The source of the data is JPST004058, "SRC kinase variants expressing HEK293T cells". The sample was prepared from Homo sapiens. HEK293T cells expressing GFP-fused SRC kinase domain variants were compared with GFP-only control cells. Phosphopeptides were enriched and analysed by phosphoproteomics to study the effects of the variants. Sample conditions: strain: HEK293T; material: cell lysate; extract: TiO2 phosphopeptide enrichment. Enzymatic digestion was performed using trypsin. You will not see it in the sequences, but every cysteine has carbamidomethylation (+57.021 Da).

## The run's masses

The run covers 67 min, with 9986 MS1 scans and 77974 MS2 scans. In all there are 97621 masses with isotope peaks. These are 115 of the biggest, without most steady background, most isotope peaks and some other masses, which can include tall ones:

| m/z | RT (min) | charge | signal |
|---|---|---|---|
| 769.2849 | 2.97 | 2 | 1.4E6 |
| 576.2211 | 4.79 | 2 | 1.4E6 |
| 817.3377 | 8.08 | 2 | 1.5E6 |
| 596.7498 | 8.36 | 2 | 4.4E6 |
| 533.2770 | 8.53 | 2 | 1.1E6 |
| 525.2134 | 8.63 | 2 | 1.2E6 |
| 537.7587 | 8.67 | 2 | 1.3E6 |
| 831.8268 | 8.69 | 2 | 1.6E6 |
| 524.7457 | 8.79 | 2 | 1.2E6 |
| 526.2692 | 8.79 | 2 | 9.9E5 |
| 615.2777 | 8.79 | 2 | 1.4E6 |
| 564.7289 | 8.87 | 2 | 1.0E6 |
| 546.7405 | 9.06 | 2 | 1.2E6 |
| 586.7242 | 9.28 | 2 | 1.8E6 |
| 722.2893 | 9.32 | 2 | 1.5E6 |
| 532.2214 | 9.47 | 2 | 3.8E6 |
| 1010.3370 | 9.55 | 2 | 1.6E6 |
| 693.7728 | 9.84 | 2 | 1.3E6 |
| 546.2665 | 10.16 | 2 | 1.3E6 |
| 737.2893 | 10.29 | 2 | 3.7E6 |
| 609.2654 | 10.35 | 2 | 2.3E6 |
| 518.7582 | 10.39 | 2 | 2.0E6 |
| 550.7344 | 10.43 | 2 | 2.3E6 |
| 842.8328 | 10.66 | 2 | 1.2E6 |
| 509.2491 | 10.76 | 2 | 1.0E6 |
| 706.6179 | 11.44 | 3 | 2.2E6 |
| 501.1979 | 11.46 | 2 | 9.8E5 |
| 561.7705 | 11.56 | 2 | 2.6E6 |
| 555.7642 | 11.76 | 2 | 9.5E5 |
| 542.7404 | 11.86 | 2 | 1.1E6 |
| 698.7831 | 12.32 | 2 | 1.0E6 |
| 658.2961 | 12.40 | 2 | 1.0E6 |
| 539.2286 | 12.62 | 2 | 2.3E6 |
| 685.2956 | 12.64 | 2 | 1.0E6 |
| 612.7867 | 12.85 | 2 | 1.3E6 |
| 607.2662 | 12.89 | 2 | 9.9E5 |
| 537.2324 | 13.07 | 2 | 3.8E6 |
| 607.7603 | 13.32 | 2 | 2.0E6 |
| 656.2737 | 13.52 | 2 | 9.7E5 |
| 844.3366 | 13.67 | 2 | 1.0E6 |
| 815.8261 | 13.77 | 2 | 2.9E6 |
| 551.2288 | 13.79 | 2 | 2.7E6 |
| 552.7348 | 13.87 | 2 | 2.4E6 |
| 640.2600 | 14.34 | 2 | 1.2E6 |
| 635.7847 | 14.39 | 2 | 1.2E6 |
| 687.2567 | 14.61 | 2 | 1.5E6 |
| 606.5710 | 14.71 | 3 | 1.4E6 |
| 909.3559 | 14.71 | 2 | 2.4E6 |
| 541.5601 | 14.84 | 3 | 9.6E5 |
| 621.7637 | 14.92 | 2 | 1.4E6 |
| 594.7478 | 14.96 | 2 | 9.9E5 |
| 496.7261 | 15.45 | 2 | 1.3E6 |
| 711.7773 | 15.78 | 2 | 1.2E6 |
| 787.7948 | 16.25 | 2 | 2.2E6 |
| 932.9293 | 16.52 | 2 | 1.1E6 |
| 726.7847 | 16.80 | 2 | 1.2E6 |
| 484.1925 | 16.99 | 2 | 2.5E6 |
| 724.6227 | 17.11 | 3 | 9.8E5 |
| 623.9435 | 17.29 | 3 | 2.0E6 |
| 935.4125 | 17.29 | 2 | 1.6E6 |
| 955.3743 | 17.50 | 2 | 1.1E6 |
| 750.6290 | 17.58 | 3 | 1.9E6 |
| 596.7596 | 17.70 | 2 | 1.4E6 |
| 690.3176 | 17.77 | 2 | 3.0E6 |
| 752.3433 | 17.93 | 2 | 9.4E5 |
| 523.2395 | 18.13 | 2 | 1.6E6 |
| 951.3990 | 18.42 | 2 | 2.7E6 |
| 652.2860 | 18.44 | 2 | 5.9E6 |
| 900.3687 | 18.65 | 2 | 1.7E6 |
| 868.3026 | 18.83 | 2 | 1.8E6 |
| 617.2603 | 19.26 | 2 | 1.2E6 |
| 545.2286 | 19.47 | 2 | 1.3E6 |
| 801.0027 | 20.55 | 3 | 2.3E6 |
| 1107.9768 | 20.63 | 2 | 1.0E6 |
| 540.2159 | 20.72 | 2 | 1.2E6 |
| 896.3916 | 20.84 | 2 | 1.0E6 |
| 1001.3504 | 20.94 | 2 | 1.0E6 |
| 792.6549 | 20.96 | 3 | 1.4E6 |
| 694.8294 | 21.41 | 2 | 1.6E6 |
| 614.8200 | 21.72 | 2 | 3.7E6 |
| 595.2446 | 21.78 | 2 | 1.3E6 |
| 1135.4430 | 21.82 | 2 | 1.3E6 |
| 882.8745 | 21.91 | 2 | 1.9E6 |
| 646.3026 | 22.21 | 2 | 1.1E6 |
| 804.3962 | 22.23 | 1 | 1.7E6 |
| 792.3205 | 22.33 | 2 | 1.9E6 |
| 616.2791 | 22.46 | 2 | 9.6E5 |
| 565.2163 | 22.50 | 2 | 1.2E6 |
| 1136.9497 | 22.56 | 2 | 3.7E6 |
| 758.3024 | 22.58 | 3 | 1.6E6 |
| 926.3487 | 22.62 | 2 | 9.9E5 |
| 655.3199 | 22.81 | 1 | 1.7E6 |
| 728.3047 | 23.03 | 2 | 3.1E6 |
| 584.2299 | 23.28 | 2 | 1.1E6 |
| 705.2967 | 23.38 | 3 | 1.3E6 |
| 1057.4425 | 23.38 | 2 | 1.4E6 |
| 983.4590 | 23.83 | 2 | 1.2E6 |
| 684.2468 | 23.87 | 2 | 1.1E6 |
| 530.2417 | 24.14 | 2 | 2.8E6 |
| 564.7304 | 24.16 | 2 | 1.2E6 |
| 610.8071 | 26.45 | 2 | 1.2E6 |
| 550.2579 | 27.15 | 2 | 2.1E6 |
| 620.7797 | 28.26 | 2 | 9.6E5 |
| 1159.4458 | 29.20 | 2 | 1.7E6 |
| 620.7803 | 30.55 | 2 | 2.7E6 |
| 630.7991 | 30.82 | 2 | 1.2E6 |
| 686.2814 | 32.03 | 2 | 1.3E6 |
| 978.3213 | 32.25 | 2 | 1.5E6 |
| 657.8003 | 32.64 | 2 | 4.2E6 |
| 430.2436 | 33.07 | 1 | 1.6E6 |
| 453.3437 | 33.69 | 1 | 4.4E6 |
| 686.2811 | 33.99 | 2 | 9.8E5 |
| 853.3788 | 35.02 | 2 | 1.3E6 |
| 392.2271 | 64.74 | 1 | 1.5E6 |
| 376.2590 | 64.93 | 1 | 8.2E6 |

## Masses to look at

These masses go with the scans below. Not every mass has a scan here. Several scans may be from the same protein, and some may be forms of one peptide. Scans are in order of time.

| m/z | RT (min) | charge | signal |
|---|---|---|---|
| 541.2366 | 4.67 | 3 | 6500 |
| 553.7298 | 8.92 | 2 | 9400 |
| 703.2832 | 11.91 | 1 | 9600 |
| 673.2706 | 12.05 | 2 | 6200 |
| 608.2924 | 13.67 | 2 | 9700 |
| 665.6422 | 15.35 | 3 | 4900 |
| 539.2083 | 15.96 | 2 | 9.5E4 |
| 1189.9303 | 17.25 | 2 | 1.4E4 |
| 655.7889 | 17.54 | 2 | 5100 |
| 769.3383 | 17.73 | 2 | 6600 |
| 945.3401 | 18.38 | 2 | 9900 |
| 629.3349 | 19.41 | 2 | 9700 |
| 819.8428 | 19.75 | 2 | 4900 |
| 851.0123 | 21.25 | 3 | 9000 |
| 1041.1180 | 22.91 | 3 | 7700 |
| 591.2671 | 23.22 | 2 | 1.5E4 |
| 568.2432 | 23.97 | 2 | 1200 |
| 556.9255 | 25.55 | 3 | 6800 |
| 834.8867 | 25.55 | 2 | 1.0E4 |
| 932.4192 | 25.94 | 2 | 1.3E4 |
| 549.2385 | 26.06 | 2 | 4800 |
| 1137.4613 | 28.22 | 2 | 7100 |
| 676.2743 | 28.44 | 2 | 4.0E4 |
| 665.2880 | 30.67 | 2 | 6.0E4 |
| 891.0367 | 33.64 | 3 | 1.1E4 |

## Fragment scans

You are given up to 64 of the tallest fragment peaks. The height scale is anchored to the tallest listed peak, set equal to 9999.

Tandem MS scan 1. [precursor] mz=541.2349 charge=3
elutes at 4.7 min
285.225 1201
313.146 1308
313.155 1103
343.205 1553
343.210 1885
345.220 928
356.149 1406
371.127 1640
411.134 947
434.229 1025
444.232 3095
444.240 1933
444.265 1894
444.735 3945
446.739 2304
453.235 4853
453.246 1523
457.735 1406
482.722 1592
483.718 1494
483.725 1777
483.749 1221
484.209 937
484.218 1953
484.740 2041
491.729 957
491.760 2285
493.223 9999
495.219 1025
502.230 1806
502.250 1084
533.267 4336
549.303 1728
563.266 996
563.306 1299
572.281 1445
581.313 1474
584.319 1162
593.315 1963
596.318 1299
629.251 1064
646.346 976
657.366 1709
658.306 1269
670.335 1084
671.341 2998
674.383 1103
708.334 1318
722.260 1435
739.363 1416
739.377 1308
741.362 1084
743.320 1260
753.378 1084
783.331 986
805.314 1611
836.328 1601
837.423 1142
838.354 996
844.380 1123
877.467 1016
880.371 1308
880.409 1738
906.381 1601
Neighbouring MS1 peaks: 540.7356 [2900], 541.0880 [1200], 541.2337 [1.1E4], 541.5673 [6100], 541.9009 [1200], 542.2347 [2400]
Top candidate: no reliable match

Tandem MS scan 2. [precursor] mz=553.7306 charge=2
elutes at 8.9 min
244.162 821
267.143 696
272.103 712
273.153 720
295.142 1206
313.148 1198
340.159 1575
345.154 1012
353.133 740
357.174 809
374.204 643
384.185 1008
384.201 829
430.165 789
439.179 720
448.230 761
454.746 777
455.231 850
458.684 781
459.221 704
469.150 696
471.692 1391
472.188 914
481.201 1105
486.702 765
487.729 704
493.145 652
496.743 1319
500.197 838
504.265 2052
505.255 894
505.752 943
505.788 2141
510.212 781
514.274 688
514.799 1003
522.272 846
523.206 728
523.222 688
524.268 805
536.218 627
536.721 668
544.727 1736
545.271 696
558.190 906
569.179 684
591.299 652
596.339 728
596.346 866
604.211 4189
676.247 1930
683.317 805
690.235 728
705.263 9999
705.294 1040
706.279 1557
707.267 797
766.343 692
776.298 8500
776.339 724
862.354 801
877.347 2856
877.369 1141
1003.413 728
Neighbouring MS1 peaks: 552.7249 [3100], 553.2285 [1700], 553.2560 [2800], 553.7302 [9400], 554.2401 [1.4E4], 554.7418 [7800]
Top candidate: AGTTATY[+79.9663]EGR (0.90)
Peak annotations: 604.211 [y(4)], 705.263 [y(5)], 353.133 [y(5)^2+], 776.298 [y(6)], 877.347 [y(7)], 439.179 [y(7)^2+], 430.165 [y(7)-H2O^2+], 313.148 [b(4)-H2O], 384.185 [b(5)-H2O], 544.727 [precursor-H2O^2+]

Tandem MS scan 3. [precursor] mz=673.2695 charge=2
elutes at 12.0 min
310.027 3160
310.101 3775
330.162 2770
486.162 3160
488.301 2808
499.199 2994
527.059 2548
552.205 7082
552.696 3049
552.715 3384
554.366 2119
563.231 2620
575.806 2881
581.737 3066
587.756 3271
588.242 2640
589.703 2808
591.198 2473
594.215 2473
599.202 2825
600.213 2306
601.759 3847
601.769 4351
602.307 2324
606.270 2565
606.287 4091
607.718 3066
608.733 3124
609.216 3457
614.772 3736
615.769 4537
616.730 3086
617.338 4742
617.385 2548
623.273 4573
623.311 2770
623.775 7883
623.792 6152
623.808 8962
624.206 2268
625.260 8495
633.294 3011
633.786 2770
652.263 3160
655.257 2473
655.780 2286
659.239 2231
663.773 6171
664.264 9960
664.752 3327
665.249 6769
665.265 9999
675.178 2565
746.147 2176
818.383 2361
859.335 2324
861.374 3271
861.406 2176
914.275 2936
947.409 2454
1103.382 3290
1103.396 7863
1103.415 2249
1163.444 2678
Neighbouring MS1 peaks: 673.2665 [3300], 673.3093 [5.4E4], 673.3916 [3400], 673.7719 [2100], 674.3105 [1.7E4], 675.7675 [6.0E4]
Top candidate: LEY[+79.9663]Y[+79.9663]ENARK (0.99)
Peak annotations: 488.301 [y(4)], 617.338 [y(5)], 1103.396 [y(7)], 552.205 [y(7)^2+], 616.730 [y(8)^2+], 486.162 [b(3)], 600.213 [b(8)^2+], 607.718 [y(8)-H2O^2+], 591.198 [b(8)-H2O^2+], 664.264 [precursor-H2O^2+], 664.752 [precursor-NH3^2+]

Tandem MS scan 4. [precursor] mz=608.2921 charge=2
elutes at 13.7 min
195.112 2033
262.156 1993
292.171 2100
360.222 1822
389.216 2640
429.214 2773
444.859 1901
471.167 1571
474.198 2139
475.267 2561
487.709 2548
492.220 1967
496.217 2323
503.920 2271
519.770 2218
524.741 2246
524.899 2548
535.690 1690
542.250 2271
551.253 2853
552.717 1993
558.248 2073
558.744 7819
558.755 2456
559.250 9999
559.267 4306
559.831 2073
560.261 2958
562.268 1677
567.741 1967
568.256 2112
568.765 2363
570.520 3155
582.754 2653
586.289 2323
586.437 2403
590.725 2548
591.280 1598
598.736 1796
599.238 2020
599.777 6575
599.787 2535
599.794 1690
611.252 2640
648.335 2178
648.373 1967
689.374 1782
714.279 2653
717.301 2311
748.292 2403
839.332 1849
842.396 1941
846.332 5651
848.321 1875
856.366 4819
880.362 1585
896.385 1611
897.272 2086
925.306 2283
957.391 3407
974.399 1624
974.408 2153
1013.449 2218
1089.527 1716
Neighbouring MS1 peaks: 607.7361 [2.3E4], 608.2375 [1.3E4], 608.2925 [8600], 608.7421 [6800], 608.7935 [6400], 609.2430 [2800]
Top candidate: KLQEY[+79.9663]NVGGK (0.90)
Peak annotations: 360.222 [y(4)], 717.301 [y(6)], 846.332 [y(7)], 974.399 [y(8)], 487.709 [y(8)^2+], 856.366 [b(6)], 839.332 [b(6)-NH3], 599.777 [precursor-NH3^2+]

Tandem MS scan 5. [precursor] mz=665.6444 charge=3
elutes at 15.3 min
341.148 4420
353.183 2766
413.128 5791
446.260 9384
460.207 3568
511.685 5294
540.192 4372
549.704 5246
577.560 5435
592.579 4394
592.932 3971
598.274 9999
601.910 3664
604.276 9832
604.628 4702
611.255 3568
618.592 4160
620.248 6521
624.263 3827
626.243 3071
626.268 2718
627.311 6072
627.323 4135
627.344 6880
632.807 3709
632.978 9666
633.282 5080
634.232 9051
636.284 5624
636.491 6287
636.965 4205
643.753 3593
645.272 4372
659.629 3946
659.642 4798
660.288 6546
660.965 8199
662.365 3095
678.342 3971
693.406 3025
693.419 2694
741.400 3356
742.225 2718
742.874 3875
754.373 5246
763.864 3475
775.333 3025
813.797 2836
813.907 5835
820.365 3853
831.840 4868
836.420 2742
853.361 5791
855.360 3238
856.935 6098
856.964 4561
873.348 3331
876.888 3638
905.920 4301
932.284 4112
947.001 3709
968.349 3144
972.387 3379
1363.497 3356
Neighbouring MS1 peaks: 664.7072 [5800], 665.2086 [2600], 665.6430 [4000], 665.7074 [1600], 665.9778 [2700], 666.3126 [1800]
Top candidate: SPSSESS[+79.9663]PQHPTPPARPR (0.55); SPSSES[+79.9663]SPQHPTPPARPR (0.20); SPSS[+79.9663]ESSPQHPTPPARPR (0.05); something else (0.20)
The peaks do not settle the modification site.
Peak annotations for the leading candidate: 693.419 [y(6)], 446.260 [y(8)^2+], 627.344 [y(11)^2+], 754.373 [y(13)^2+], 905.920 [y(16)^2+], 604.276 [y(16)^3+], 742.225 [b(7)], 856.935 [y(16)-H3PO4^2+], 341.148 [b(4)-H2O], 775.333 [b(15)-H2O^2+], 853.361 [b(16)-H2O^2+], 632.978 [precursor-H3PO4^3+], 659.642 [precursor-H2O^3+]

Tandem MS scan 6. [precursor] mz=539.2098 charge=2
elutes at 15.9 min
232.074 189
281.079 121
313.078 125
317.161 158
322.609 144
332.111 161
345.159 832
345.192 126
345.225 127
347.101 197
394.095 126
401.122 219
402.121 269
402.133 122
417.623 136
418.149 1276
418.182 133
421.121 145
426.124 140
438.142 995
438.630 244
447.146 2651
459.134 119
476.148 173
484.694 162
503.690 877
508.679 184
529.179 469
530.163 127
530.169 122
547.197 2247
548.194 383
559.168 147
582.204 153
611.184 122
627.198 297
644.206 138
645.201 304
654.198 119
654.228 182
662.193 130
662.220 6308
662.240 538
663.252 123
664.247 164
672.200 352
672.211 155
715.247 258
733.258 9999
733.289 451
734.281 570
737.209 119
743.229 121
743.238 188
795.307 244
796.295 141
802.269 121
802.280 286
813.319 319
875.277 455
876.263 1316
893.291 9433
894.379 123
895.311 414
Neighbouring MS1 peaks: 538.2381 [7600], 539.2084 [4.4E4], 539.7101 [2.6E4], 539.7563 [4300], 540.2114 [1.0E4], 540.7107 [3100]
Top candidate: ALCADEY[+79.9663]R (0.99)
Peak annotations: 418.149 [y(2)], 547.197 [y(3)], 662.220 [y(4)], 733.258 [y(5)], 893.291 [y(6)], 447.146 [y(6)^2+], 503.690 [y(7)^2+], 345.159 [b(3)], 401.122 [y(2)-NH3], 529.179 [y(3)-H2O], 530.163 [y(3)-NH3], 644.206 [y(4)-H2O], 645.201 [y(4)-NH3], 322.609 [y(4)-H2O^2+], 715.247 [y(5)-H2O], 875.277 [y(6)-H2O], 876.263 [y(6)-NH3], 438.142 [y(6)-H2O^2+], 438.630 [y(6)-NH3^2+], 317.161 [a(3)], 232.074 [CA internal], 347.101 [CAD internal], 476.148 [CADE internal]

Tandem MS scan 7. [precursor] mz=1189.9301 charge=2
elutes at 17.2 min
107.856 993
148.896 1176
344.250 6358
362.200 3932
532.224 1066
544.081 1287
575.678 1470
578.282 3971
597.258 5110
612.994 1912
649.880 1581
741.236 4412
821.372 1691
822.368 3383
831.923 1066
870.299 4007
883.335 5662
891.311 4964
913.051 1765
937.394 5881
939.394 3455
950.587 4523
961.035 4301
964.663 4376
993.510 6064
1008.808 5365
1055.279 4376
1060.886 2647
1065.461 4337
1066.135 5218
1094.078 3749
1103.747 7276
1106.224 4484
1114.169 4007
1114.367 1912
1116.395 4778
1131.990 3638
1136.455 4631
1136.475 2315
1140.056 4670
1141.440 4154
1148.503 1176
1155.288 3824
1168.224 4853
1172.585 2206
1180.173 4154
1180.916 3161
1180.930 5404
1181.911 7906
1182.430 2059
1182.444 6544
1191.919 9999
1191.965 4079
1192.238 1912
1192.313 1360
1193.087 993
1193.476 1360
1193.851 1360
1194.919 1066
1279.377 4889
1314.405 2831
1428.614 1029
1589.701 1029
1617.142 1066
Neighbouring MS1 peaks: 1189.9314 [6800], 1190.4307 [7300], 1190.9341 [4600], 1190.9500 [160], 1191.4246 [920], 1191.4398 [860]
Top candidate: LS[+79.9663]SEDEEEDEAEDDQSEASGK (0.45); LSS[+79.9663]EDEEEDEAEDDQSEASGK (0.45)
The peaks do not settle the modification site.
Peak annotations for the leading candidate: 362.200 [y(4)], 578.282 [y(6)], 821.372 [y(8)], 1136.475 [y(11)], 741.236 [b(6)], 1114.367 [b(9)], 1314.405 [b(11)], 1180.930 [precursor-H2O^2+]

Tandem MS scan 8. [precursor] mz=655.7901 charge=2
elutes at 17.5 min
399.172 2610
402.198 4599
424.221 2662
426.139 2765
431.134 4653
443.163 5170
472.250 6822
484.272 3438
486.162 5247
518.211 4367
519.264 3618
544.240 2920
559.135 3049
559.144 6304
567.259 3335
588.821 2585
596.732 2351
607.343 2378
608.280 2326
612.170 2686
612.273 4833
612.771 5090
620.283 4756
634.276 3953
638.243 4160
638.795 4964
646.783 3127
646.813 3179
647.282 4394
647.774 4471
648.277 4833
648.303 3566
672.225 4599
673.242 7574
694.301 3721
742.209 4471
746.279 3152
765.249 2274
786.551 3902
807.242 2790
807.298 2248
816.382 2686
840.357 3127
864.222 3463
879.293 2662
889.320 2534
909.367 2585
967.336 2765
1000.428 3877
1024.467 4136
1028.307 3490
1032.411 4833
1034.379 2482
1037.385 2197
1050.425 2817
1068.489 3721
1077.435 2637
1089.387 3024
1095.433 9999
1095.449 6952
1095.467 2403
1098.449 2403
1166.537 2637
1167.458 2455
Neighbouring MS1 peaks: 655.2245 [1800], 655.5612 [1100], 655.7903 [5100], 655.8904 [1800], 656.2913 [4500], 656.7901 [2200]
Top candidate: SKADYELY[+79.9663]NK (0.90); SKADY[+79.9663]ELYNK (0.10)
The peaks do not settle the modification site.
Peak annotations for the leading candidate: 909.367 [y(6)], 1095.433 [y(8)], 612.273 [y(9)^2+], 402.198 [b(4)], 694.301 [b(6)], 1050.425 [b(8)], 1077.435 [y(8)-H2O], 1032.411 [b(8)-H2O], 646.783 [precursor-H2O^2+], 647.282 [precursor-NH3^2+], 612.771 [y(9)^2+ M+1]

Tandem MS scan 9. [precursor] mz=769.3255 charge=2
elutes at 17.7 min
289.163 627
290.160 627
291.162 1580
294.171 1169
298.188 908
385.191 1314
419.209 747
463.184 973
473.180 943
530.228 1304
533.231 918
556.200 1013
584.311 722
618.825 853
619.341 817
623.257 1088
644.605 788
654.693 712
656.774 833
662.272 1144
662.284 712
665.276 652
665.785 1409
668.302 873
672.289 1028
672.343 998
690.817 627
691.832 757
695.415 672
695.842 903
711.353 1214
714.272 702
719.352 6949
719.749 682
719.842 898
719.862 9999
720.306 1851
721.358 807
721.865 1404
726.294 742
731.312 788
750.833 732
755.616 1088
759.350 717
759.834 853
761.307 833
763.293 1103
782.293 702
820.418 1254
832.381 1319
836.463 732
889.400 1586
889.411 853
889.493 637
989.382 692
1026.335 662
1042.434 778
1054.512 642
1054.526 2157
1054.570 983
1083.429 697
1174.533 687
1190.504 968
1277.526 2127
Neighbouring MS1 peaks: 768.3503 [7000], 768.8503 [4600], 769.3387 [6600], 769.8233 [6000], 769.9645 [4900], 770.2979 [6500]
Top candidate: PYSDGEGGIEDENR (0.90)
Peak annotations: 289.163 [y(2)], 533.231 [y(4)], 662.272 [y(5)], 832.381 [y(7)], 889.400 [y(8)], 1190.504 [y(11)], 1277.526 [y(12)], 463.184 [b(4)], 763.293 [b(8)]

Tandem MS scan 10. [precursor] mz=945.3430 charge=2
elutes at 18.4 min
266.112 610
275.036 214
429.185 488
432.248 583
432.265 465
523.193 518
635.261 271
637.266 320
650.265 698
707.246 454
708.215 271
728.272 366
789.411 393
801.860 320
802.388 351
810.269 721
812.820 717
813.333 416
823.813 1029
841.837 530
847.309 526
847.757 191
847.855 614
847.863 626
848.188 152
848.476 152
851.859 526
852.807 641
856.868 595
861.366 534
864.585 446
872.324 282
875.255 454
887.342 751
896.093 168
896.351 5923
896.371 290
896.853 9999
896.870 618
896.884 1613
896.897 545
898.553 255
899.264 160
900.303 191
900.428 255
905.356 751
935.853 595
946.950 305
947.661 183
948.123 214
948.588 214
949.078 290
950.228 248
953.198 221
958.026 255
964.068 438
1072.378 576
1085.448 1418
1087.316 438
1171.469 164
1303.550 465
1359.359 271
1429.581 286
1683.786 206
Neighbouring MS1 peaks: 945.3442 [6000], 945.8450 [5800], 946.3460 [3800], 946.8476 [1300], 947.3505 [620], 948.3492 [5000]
Top candidate: [-17.0265]-QGPPCS[+79.9663]DS[+79.9663]EEEVERK (0.90)
Peak annotations: 432.248 [y(3)], 789.411 [y(6)], 1085.448 [y(8)], 266.112 [b(3)], 523.193 [b(5)], 1359.359 [b(11)], 900.428 [y(7)-H2O], 635.261 [y(10)-H3PO4^2+], 852.807 [y(13)-NH3^2+], 707.246 [b(7)-H3PO4], 896.351 [precursor-H3PO4^2+], 896.853 [precursor-H3PO4^2+ M+1]

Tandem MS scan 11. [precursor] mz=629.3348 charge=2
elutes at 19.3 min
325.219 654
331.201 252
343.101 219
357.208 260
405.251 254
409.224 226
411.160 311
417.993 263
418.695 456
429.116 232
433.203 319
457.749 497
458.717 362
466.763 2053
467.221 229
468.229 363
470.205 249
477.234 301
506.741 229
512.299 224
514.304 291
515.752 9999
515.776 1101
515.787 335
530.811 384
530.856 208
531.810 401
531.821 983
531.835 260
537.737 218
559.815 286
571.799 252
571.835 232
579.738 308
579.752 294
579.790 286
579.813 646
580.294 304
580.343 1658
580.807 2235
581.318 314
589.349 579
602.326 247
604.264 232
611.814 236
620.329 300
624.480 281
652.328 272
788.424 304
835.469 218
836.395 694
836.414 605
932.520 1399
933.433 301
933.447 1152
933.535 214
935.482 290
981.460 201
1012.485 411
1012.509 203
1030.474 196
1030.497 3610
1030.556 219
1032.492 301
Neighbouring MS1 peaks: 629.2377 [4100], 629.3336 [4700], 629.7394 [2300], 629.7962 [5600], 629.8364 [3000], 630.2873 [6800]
Top candidate: VKPPPQISPS[+79.9663]K (0.55); VKPPPQIS[+79.9663]PSK (0.40)
The peaks do not settle the modification site.
Peak annotations for the leading candidate: 411.160 [y(3)], 836.395 [y(7)], 418.695 [y(7)^2+], 933.447 [y(8)], 467.221 [y(8)^2+], 1030.497 [y(9)], 515.752 [y(9)^2+], 579.790 [y(10)^2+], 325.219 [b(3)], 835.469 [y(8)-H3PO4], 458.717 [y(8)-NH3^2+], 932.520 [y(9)-H3PO4], 1012.485 [y(9)-H2O], 466.763 [y(9)-H3PO4^2+], 506.741 [y(9)-H2O^2+], 530.811 [y(10)-H3PO4^2+], 405.251 [b(4)-NH3], 580.343 [precursor-H3PO4^2+], 620.329 [precursor-H2O^2+], 580.294 [y(10)^2+ M+1]

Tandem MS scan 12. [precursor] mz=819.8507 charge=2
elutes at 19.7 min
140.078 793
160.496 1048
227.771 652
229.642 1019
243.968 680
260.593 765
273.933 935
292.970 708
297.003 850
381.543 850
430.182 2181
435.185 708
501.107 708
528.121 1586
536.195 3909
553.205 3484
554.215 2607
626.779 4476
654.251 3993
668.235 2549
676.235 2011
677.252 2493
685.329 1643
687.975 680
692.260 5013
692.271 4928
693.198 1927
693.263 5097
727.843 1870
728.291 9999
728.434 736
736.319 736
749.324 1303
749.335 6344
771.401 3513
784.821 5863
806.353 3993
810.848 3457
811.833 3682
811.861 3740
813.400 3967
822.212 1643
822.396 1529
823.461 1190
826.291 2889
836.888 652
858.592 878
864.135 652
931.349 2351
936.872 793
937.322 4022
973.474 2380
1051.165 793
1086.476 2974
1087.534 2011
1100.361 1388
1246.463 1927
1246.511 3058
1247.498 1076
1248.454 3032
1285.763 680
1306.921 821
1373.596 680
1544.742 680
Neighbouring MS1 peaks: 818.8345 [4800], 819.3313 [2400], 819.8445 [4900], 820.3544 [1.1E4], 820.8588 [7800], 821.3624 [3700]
Top candidate: AIAHYEQSADY[+79.9663]YK (0.65); AIAHYEQSADYY[+79.9663]K (0.35)
The peaks do not settle the modification site.
Peak annotations for the leading candidate: 553.205 [y(3)], 668.235 [y(4)], 826.291 [y(6)], 1246.463 [y(9)], 692.271 [y(10)^2+], 685.329 [b(6)], 813.400 [b(7)], 1086.476 [b(10)], 937.322 [y(7)-NH3], 810.848 [precursor-H2O^2+]

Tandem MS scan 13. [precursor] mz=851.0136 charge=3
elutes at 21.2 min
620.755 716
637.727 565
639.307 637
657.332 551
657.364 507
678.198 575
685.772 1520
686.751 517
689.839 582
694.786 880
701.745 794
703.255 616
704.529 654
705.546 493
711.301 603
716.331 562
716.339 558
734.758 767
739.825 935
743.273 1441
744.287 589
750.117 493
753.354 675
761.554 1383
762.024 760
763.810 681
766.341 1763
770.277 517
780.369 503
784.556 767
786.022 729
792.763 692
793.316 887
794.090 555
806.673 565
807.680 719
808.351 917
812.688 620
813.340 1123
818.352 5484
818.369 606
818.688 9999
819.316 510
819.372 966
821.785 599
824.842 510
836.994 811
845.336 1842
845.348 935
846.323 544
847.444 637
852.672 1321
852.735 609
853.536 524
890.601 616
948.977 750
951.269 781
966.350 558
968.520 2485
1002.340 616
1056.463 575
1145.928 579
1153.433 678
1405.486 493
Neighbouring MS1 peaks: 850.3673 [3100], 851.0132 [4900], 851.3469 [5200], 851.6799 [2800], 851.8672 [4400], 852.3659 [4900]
Top candidate: SS[+79.9663]PVNNHHS[+79.9663]PGQT[+79.9663]PTLGQPEAR (0.50); S[+79.9663]SPVNNHHS[+79.9663]PGQT[+79.9663]PTLGQPEAR (0.15); something else (0.35)
The peaks do not settle the modification site.
Peak annotations for the leading candidate: 657.332 [y(6)], 968.520 [y(9)], 639.307 [y(11)^2+], 716.331 [y(13)^2+], 637.727 [b(11)^2+], 701.745 [b(12)^2+], 1153.433 [b(20)^2+], 819.372 [y(15)-H3PO4^2+], 743.273 [b(13)-H3PO4^2+], 818.352 [precursor-H3PO4^3+], 845.336 [precursor-NH3^3+], 818.688 [precursor-H3PO4^3+ M+1]

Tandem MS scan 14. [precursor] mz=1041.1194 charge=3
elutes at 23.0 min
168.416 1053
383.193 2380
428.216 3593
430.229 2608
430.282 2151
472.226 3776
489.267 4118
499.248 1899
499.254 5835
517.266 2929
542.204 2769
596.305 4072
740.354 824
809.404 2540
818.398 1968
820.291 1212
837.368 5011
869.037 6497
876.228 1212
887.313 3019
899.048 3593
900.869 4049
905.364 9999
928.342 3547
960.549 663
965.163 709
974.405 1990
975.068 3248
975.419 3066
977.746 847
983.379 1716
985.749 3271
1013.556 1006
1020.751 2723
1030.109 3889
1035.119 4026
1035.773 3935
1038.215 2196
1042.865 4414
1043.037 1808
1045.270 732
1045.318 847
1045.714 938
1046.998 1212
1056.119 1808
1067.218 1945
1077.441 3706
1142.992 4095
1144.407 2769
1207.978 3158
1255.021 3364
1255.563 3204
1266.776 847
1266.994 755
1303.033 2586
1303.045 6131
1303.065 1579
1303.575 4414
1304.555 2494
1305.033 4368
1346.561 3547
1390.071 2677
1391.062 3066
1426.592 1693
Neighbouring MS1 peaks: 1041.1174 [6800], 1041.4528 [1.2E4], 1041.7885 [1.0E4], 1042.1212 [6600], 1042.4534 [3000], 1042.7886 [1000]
Top candidate: SLAASSPPPCSQPSQCPEEKPQESS[+79.9663]PMK (0.55); something else (0.45)
Peak annotations: 542.204 [y(4)], 983.379 [y(8)], 1077.441 [y(18)^2+], 1303.045 [y(22)^2+], 1346.561 [y(23)^2+], 1390.071 [y(24)^2+], 974.405 [y(26)^3+], 430.229 [b(5)], 517.266 [b(6)], 499.254 [b(6)-H2O], 596.305 [b(7)-H2O], 489.267 [a(6)], 1035.119 [precursor-H2O^3+]

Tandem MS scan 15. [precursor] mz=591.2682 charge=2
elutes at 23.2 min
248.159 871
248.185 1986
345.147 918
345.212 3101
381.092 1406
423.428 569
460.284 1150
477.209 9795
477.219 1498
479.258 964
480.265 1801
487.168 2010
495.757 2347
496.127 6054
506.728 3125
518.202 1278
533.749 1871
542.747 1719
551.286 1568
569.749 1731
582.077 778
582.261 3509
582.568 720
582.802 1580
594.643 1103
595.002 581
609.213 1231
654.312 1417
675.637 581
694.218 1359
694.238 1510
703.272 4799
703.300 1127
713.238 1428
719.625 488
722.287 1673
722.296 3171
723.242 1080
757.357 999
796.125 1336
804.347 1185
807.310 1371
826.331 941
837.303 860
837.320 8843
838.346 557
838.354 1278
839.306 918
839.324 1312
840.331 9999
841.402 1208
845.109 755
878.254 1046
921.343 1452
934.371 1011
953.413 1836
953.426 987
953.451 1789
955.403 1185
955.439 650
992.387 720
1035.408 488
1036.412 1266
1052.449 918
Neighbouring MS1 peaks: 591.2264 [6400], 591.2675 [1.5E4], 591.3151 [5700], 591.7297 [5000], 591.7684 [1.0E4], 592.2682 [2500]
Top candidate: DIIHY[+79.9663]DPTK (0.99)
Peak annotations: 248.159 [y(2)], 345.212 [y(3)], 703.272 [y(5)], 840.331 [y(6)], 953.413 [y(7)], 477.209 [y(7)^2+], 533.749 [y(8)^2+], 479.258 [b(4)], 722.287 [b(5)], 837.320 [b(6)], 934.371 [b(7)], 1035.408 [b(8)], 518.202 [b(8)^2+], 582.261 [precursor-H2O^2+], 381.092 [HY[+79.9663] internal]

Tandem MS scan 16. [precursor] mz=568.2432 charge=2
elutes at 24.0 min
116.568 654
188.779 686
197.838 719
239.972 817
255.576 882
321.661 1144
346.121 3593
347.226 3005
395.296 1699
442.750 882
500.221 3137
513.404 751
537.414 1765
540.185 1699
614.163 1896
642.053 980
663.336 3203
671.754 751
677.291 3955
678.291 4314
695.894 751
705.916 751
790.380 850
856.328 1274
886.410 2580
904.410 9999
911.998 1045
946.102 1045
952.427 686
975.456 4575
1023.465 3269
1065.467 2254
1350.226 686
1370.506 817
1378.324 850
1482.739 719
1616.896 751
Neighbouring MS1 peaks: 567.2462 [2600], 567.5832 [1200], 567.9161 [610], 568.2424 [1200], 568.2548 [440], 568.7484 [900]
Top candidate: ACNLY[+79.9663]SLSK (0.90)
Peak annotations: 347.226 [y(3)], 677.291 [y(5)], 790.380 [y(6)], 904.410 [y(7)], 346.121 [b(3)], 886.410 [y(7)-H2O]

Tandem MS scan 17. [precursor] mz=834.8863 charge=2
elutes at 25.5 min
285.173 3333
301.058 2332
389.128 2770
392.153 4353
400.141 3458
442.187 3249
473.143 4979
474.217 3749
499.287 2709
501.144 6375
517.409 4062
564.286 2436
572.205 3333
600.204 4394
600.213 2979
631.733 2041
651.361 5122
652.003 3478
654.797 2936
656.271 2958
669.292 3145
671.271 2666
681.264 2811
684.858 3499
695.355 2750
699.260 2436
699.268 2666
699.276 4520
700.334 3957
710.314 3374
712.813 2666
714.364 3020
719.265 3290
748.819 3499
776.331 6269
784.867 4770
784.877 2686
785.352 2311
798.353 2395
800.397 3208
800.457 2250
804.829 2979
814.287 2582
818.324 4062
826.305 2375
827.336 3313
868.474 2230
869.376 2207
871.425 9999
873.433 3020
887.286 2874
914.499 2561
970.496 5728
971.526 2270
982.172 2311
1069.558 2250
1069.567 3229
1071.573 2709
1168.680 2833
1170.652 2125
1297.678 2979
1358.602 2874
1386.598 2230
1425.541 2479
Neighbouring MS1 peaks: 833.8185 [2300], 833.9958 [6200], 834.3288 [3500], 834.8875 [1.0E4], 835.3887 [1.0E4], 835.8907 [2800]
Top candidate: GY[+79.9663]AEVVVASENSVHK (0.99)
Peak annotations: 800.397 [y(7)], 871.425 [y(8)], 970.496 [y(9)], 1069.567 [y(10)], 1297.678 [y(12)], 684.858 [y(13)^2+], 301.058 [b(2)], 501.144 [b(4)], 600.204 [b(5)], 699.276 [b(6)], 798.353 [b(7)], 869.376 [b(8)], 695.355 [y(6)-H2O], 681.264 [b(6)-H2O], 473.143 [a(4)]

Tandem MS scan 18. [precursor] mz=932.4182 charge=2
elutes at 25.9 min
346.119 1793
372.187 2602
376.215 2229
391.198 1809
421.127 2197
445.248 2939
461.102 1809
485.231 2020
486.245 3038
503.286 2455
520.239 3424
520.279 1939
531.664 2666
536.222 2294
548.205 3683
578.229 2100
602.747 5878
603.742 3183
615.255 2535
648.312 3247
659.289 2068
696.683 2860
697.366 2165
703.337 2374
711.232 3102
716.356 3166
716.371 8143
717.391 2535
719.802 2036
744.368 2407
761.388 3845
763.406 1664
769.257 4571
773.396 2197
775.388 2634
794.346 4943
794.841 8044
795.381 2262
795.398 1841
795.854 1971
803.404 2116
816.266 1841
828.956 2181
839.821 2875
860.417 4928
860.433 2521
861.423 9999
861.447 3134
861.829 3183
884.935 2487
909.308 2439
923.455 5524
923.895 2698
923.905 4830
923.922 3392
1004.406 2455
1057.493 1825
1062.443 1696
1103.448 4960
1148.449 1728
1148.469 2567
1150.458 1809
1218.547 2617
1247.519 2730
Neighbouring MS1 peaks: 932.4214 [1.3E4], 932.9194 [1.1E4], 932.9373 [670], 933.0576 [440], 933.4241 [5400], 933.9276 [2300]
Top candidate: YLNEQLY[+79.9663]SGPSSAAQR (0.99)
Peak annotations: 445.248 [y(4)], 716.371 [y(7)], 773.396 [y(8)], 860.417 [y(9)], 1103.448 [y(10)], 794.346 [y(14)^2+], 391.198 [b(3)], 520.239 [b(4)], 648.312 [b(5)], 761.388 [b(6)], 1004.406 [b(7)], 1148.469 [b(9)], 744.368 [b(6)-NH3], 923.905 [precursor-NH3^2+], 794.841 [y(14)^2+ M+1]

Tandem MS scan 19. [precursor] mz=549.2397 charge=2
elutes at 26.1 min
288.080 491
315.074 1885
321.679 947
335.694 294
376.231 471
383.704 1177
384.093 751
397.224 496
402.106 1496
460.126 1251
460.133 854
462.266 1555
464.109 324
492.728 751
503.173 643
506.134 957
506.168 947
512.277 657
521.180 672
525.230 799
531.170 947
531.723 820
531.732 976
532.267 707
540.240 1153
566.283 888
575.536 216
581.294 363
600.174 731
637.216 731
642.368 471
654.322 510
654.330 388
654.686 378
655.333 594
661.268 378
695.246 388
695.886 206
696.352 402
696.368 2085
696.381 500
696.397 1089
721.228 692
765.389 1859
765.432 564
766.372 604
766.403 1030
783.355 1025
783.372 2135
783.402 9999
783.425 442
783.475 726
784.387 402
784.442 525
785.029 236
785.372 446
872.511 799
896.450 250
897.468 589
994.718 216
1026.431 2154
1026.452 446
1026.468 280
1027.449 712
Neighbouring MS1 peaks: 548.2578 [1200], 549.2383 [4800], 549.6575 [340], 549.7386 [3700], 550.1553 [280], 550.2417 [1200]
Top candidate: AY[+79.9663]SFSSSLR (0.99)
Peak annotations: 462.266 [y(4)], 696.368 [y(6)], 783.402 [y(7)], 1026.431 [y(8)], 315.074 [b(2)], 402.106 [b(3)], 532.267 [y(5)-NH3], 765.389 [y(7)-H2O], 766.372 [y(7)-NH3], 384.093 [b(3)-H2O]

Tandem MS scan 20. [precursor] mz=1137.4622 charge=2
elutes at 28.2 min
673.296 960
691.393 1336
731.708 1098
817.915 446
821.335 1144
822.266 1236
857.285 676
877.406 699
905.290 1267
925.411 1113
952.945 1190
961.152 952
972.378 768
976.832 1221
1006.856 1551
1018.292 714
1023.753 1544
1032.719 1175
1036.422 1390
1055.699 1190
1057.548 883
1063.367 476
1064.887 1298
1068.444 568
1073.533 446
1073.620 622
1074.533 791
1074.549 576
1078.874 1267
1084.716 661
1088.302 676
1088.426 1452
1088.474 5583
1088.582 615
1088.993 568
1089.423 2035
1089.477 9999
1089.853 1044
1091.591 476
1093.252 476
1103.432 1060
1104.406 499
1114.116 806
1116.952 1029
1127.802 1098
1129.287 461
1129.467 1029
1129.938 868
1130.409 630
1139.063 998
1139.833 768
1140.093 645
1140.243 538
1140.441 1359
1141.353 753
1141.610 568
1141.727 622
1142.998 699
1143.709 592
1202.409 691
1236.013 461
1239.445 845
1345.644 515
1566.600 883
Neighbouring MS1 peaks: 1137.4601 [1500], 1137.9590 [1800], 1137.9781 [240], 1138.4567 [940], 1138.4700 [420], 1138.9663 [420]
Top candidate: S[+79.9663]DSESEEEDLPVGEEVCKR (0.30); SDS[+79.9663]ESEEEDLPVGEEVCKR (0.20); SDSES[+79.9663]EEEDLPVGEEVCKR (0.10); something else (0.40)
The peaks do not settle the modification site.
Peak annotations for the leading candidate: 877.406 [y(7)], 1073.533 [y(9)], 952.945 [y(16)^2+], 1088.302 [b(9)], 1088.474 [precursor-H3PO4^2+]

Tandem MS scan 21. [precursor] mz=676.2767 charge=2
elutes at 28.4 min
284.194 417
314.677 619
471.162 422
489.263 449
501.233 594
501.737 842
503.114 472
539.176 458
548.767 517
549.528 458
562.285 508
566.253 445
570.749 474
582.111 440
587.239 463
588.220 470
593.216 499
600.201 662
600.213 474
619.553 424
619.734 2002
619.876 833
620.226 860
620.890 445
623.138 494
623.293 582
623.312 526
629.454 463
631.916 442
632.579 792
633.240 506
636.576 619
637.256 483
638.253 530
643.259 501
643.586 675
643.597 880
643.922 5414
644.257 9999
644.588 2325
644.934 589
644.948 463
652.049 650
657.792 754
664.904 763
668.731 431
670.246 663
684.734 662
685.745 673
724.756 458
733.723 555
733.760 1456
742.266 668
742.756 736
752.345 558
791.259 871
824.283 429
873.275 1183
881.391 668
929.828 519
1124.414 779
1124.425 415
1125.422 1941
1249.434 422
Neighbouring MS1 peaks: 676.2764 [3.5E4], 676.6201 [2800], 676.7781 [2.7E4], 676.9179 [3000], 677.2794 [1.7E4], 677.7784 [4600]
Top candidate: INY[+79.9663]EESMMVR (0.90)
Peak annotations: 623.293 [y(5)], 752.345 [y(6)], 881.391 [y(7)], 1124.414 [y(8)], 619.734 [y(9)^2+], 471.162 [b(3)], 600.201 [b(4)]

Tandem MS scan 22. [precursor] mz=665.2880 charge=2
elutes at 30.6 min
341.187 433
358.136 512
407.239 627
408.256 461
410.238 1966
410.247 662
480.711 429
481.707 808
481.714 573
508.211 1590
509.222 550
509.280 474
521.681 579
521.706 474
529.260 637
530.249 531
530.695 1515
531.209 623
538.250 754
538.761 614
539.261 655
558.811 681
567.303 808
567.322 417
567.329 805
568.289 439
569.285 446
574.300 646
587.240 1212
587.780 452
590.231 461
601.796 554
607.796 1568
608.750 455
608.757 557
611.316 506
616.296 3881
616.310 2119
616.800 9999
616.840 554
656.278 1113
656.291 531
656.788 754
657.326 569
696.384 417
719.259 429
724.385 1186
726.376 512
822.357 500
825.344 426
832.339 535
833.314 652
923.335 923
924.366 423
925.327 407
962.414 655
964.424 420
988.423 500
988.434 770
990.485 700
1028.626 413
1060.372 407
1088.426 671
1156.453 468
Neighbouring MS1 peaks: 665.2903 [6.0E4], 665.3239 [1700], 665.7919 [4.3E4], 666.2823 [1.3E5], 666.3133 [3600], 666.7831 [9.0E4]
Top candidate: GVLHTFS[+79.9663]PS[+79.9663]PK (0.55); GVLHT[+79.9663]FSPS[+79.9663]PK (0.40)
The peaks do not settle the modification site.
Peak annotations for the leading candidate: 508.211 [y(4)], 923.335 [y(7)], 1060.372 [y(8)], 530.695 [y(8)^2+], 587.240 [y(9)^2+], 407.239 [b(4)], 822.357 [b(7)], 410.238 [y(4)-H3PO4], 825.344 [y(7)-H3PO4], 962.414 [y(8)-H3PO4], 481.707 [y(8)-H3PO4^2+], 1156.453 [y(9)-NH3], 538.250 [y(9)-H3PO4^2+], 587.780 [y(10)-H3PO4^2+], 724.385 [b(7)-H3PO4], 988.434 [b(9)-H3PO4], 616.296 [precursor-H3PO4^2+], 656.278 [precursor-H2O^2+]

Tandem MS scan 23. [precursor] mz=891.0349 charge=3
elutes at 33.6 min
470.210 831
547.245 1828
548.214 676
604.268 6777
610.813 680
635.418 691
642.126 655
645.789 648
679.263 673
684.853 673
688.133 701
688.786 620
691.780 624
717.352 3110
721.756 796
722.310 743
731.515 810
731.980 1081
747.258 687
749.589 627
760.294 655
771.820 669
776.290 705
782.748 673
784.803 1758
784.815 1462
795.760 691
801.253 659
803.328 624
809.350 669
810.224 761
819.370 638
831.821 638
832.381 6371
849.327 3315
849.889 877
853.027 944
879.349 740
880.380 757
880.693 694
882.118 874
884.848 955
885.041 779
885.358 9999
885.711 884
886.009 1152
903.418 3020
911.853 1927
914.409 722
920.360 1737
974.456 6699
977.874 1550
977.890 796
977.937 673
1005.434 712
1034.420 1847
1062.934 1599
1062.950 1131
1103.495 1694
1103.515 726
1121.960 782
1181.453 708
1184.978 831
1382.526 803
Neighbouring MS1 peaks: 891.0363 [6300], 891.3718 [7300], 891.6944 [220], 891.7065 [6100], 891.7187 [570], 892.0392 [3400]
Top candidate: RSAS[+79.9663]PDDDLGSSNWEAADLGNEER (0.70); RS[+79.9663]ASPDDDLGSSNWEAADLGNEER (0.15); something else (0.15)
The peaks do not settle the modification site.
Peak annotations for the leading candidate: 547.245 [y(4)], 604.268 [y(5)], 717.352 [y(6)], 832.381 [y(7)], 903.418 [y(8)], 974.456 [y(9)], 1103.495 [y(10)], 1181.453 [b(11)], 1382.526 [b(13)], 784.803 [b(14)^2+], 849.327 [b(15)^2+], 884.848 [b(16)^2+], 920.360 [b(17)^2+], 977.874 [b(18)^2+], 1034.420 [b(19)^2+], 1062.934 [b(20)^2+], 809.350 [y(15)-NH3^2+], 470.210 [b(9)-H3PO4^2+], 776.290 [b(14)-NH3^2+], 911.853 [b(17)-NH3^2+], 885.041 [precursor-H2O^3+], 885.358 [precursor-NH3^3+]

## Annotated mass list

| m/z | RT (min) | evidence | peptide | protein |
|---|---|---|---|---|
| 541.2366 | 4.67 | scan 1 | unlabelled | - |
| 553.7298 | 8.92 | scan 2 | AGTTATY[+79.9663]EGR | PKP2 |
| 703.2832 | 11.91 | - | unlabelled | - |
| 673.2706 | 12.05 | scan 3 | LEY[+79.9663]Y[+79.9663]ENARK | IRS4 |
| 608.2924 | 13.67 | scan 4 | KLQEY[+79.9663]NVGGK | BAG6 |
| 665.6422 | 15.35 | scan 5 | SPSSESS[+79.9663]PQHPTPPARPR (site uncertain) | MAP2K7 |
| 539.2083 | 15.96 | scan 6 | ALCADEY[+79.9663]R | IRS4 |
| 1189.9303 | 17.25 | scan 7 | LS[+79.9663]SEDEEEDEAEDDQSEASGK (site uncertain) | NGDN |
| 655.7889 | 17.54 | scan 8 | SKADYELY[+79.9663]NK (site uncertain) | USP1 |
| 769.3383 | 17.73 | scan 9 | PYSDGEGGIEDENR | NUP205 |
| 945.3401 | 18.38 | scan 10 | [-17.0265]-QGPPCS[+79.9663]DS[+79.9663]EEEVERK | RRP8 |
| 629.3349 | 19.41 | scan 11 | VKPPPQISPS[+79.9663]K (site uncertain) | BCAS3 |
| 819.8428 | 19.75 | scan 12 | AIAHYEQSADY[+79.9663]YK (site uncertain) | NAPA (or a close relative) |
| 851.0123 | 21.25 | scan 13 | SS[+79.9663]PVNNHHS[+79.9663]PGQT[+79.9663]PTLGQPEAR (uncertain) | CEP170 (or a close relative), if the peptide is right |
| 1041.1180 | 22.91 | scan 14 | SLAASSPPPCSQPSQCPEEKPQESS[+79.9663]PMK (uncertain) | TSEN54, if the peptide is right |
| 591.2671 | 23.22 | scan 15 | DIIHY[+79.9663]DPTK | NOL8 |
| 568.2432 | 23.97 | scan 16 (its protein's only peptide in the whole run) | ACNLY[+79.9663]SLSK | ZNF407 (rests on one peptide) |
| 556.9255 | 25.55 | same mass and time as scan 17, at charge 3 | GY[+79.9663]AEVVVASENSVHK | CPSF7 |
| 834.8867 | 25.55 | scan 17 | GY[+79.9663]AEVVVASENSVHK | CPSF7 |
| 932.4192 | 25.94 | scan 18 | YLNEQLY[+79.9663]SGPSSAAQR | RRP8 |
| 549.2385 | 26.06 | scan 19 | AY[+79.9663]SFSSSLR | ZNF77 |
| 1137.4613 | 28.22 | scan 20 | S[+79.9663]DSESEEEDLPVGEEVCKR (only a guess) | IRS4, if the peptide is right |
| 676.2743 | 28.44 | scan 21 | INY[+79.9663]EESMMVR | NGDN |
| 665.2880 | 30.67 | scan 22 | GVLHTFS[+79.9663]PS[+79.9663]PK (site uncertain) | GATAD2A |
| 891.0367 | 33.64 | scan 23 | RSAS[+79.9663]PDDDLGSSNWEAADLGNEER (site uncertain) | SMAP |

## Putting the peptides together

- Scans 3 and 6: 2 peptides of Insulin receptor substrate 4 (IRS4, O14654). These scans cover residues 109-117 and 330-337 of its 1257 residues. Scan 20 may belong here too.
- Scans 7 and 21: 2 peptides of Neuroguidin (NGDN, Q8NEJ9). These scans cover residues 141-161 and 239-248 of its 315 residues.
- Scans 10 and 18: 2 peptides of Ribosomal RNA-processing protein 8 (RRP8, O43159). These scans cover residues 99-113 and 253-268 of its 456 residues.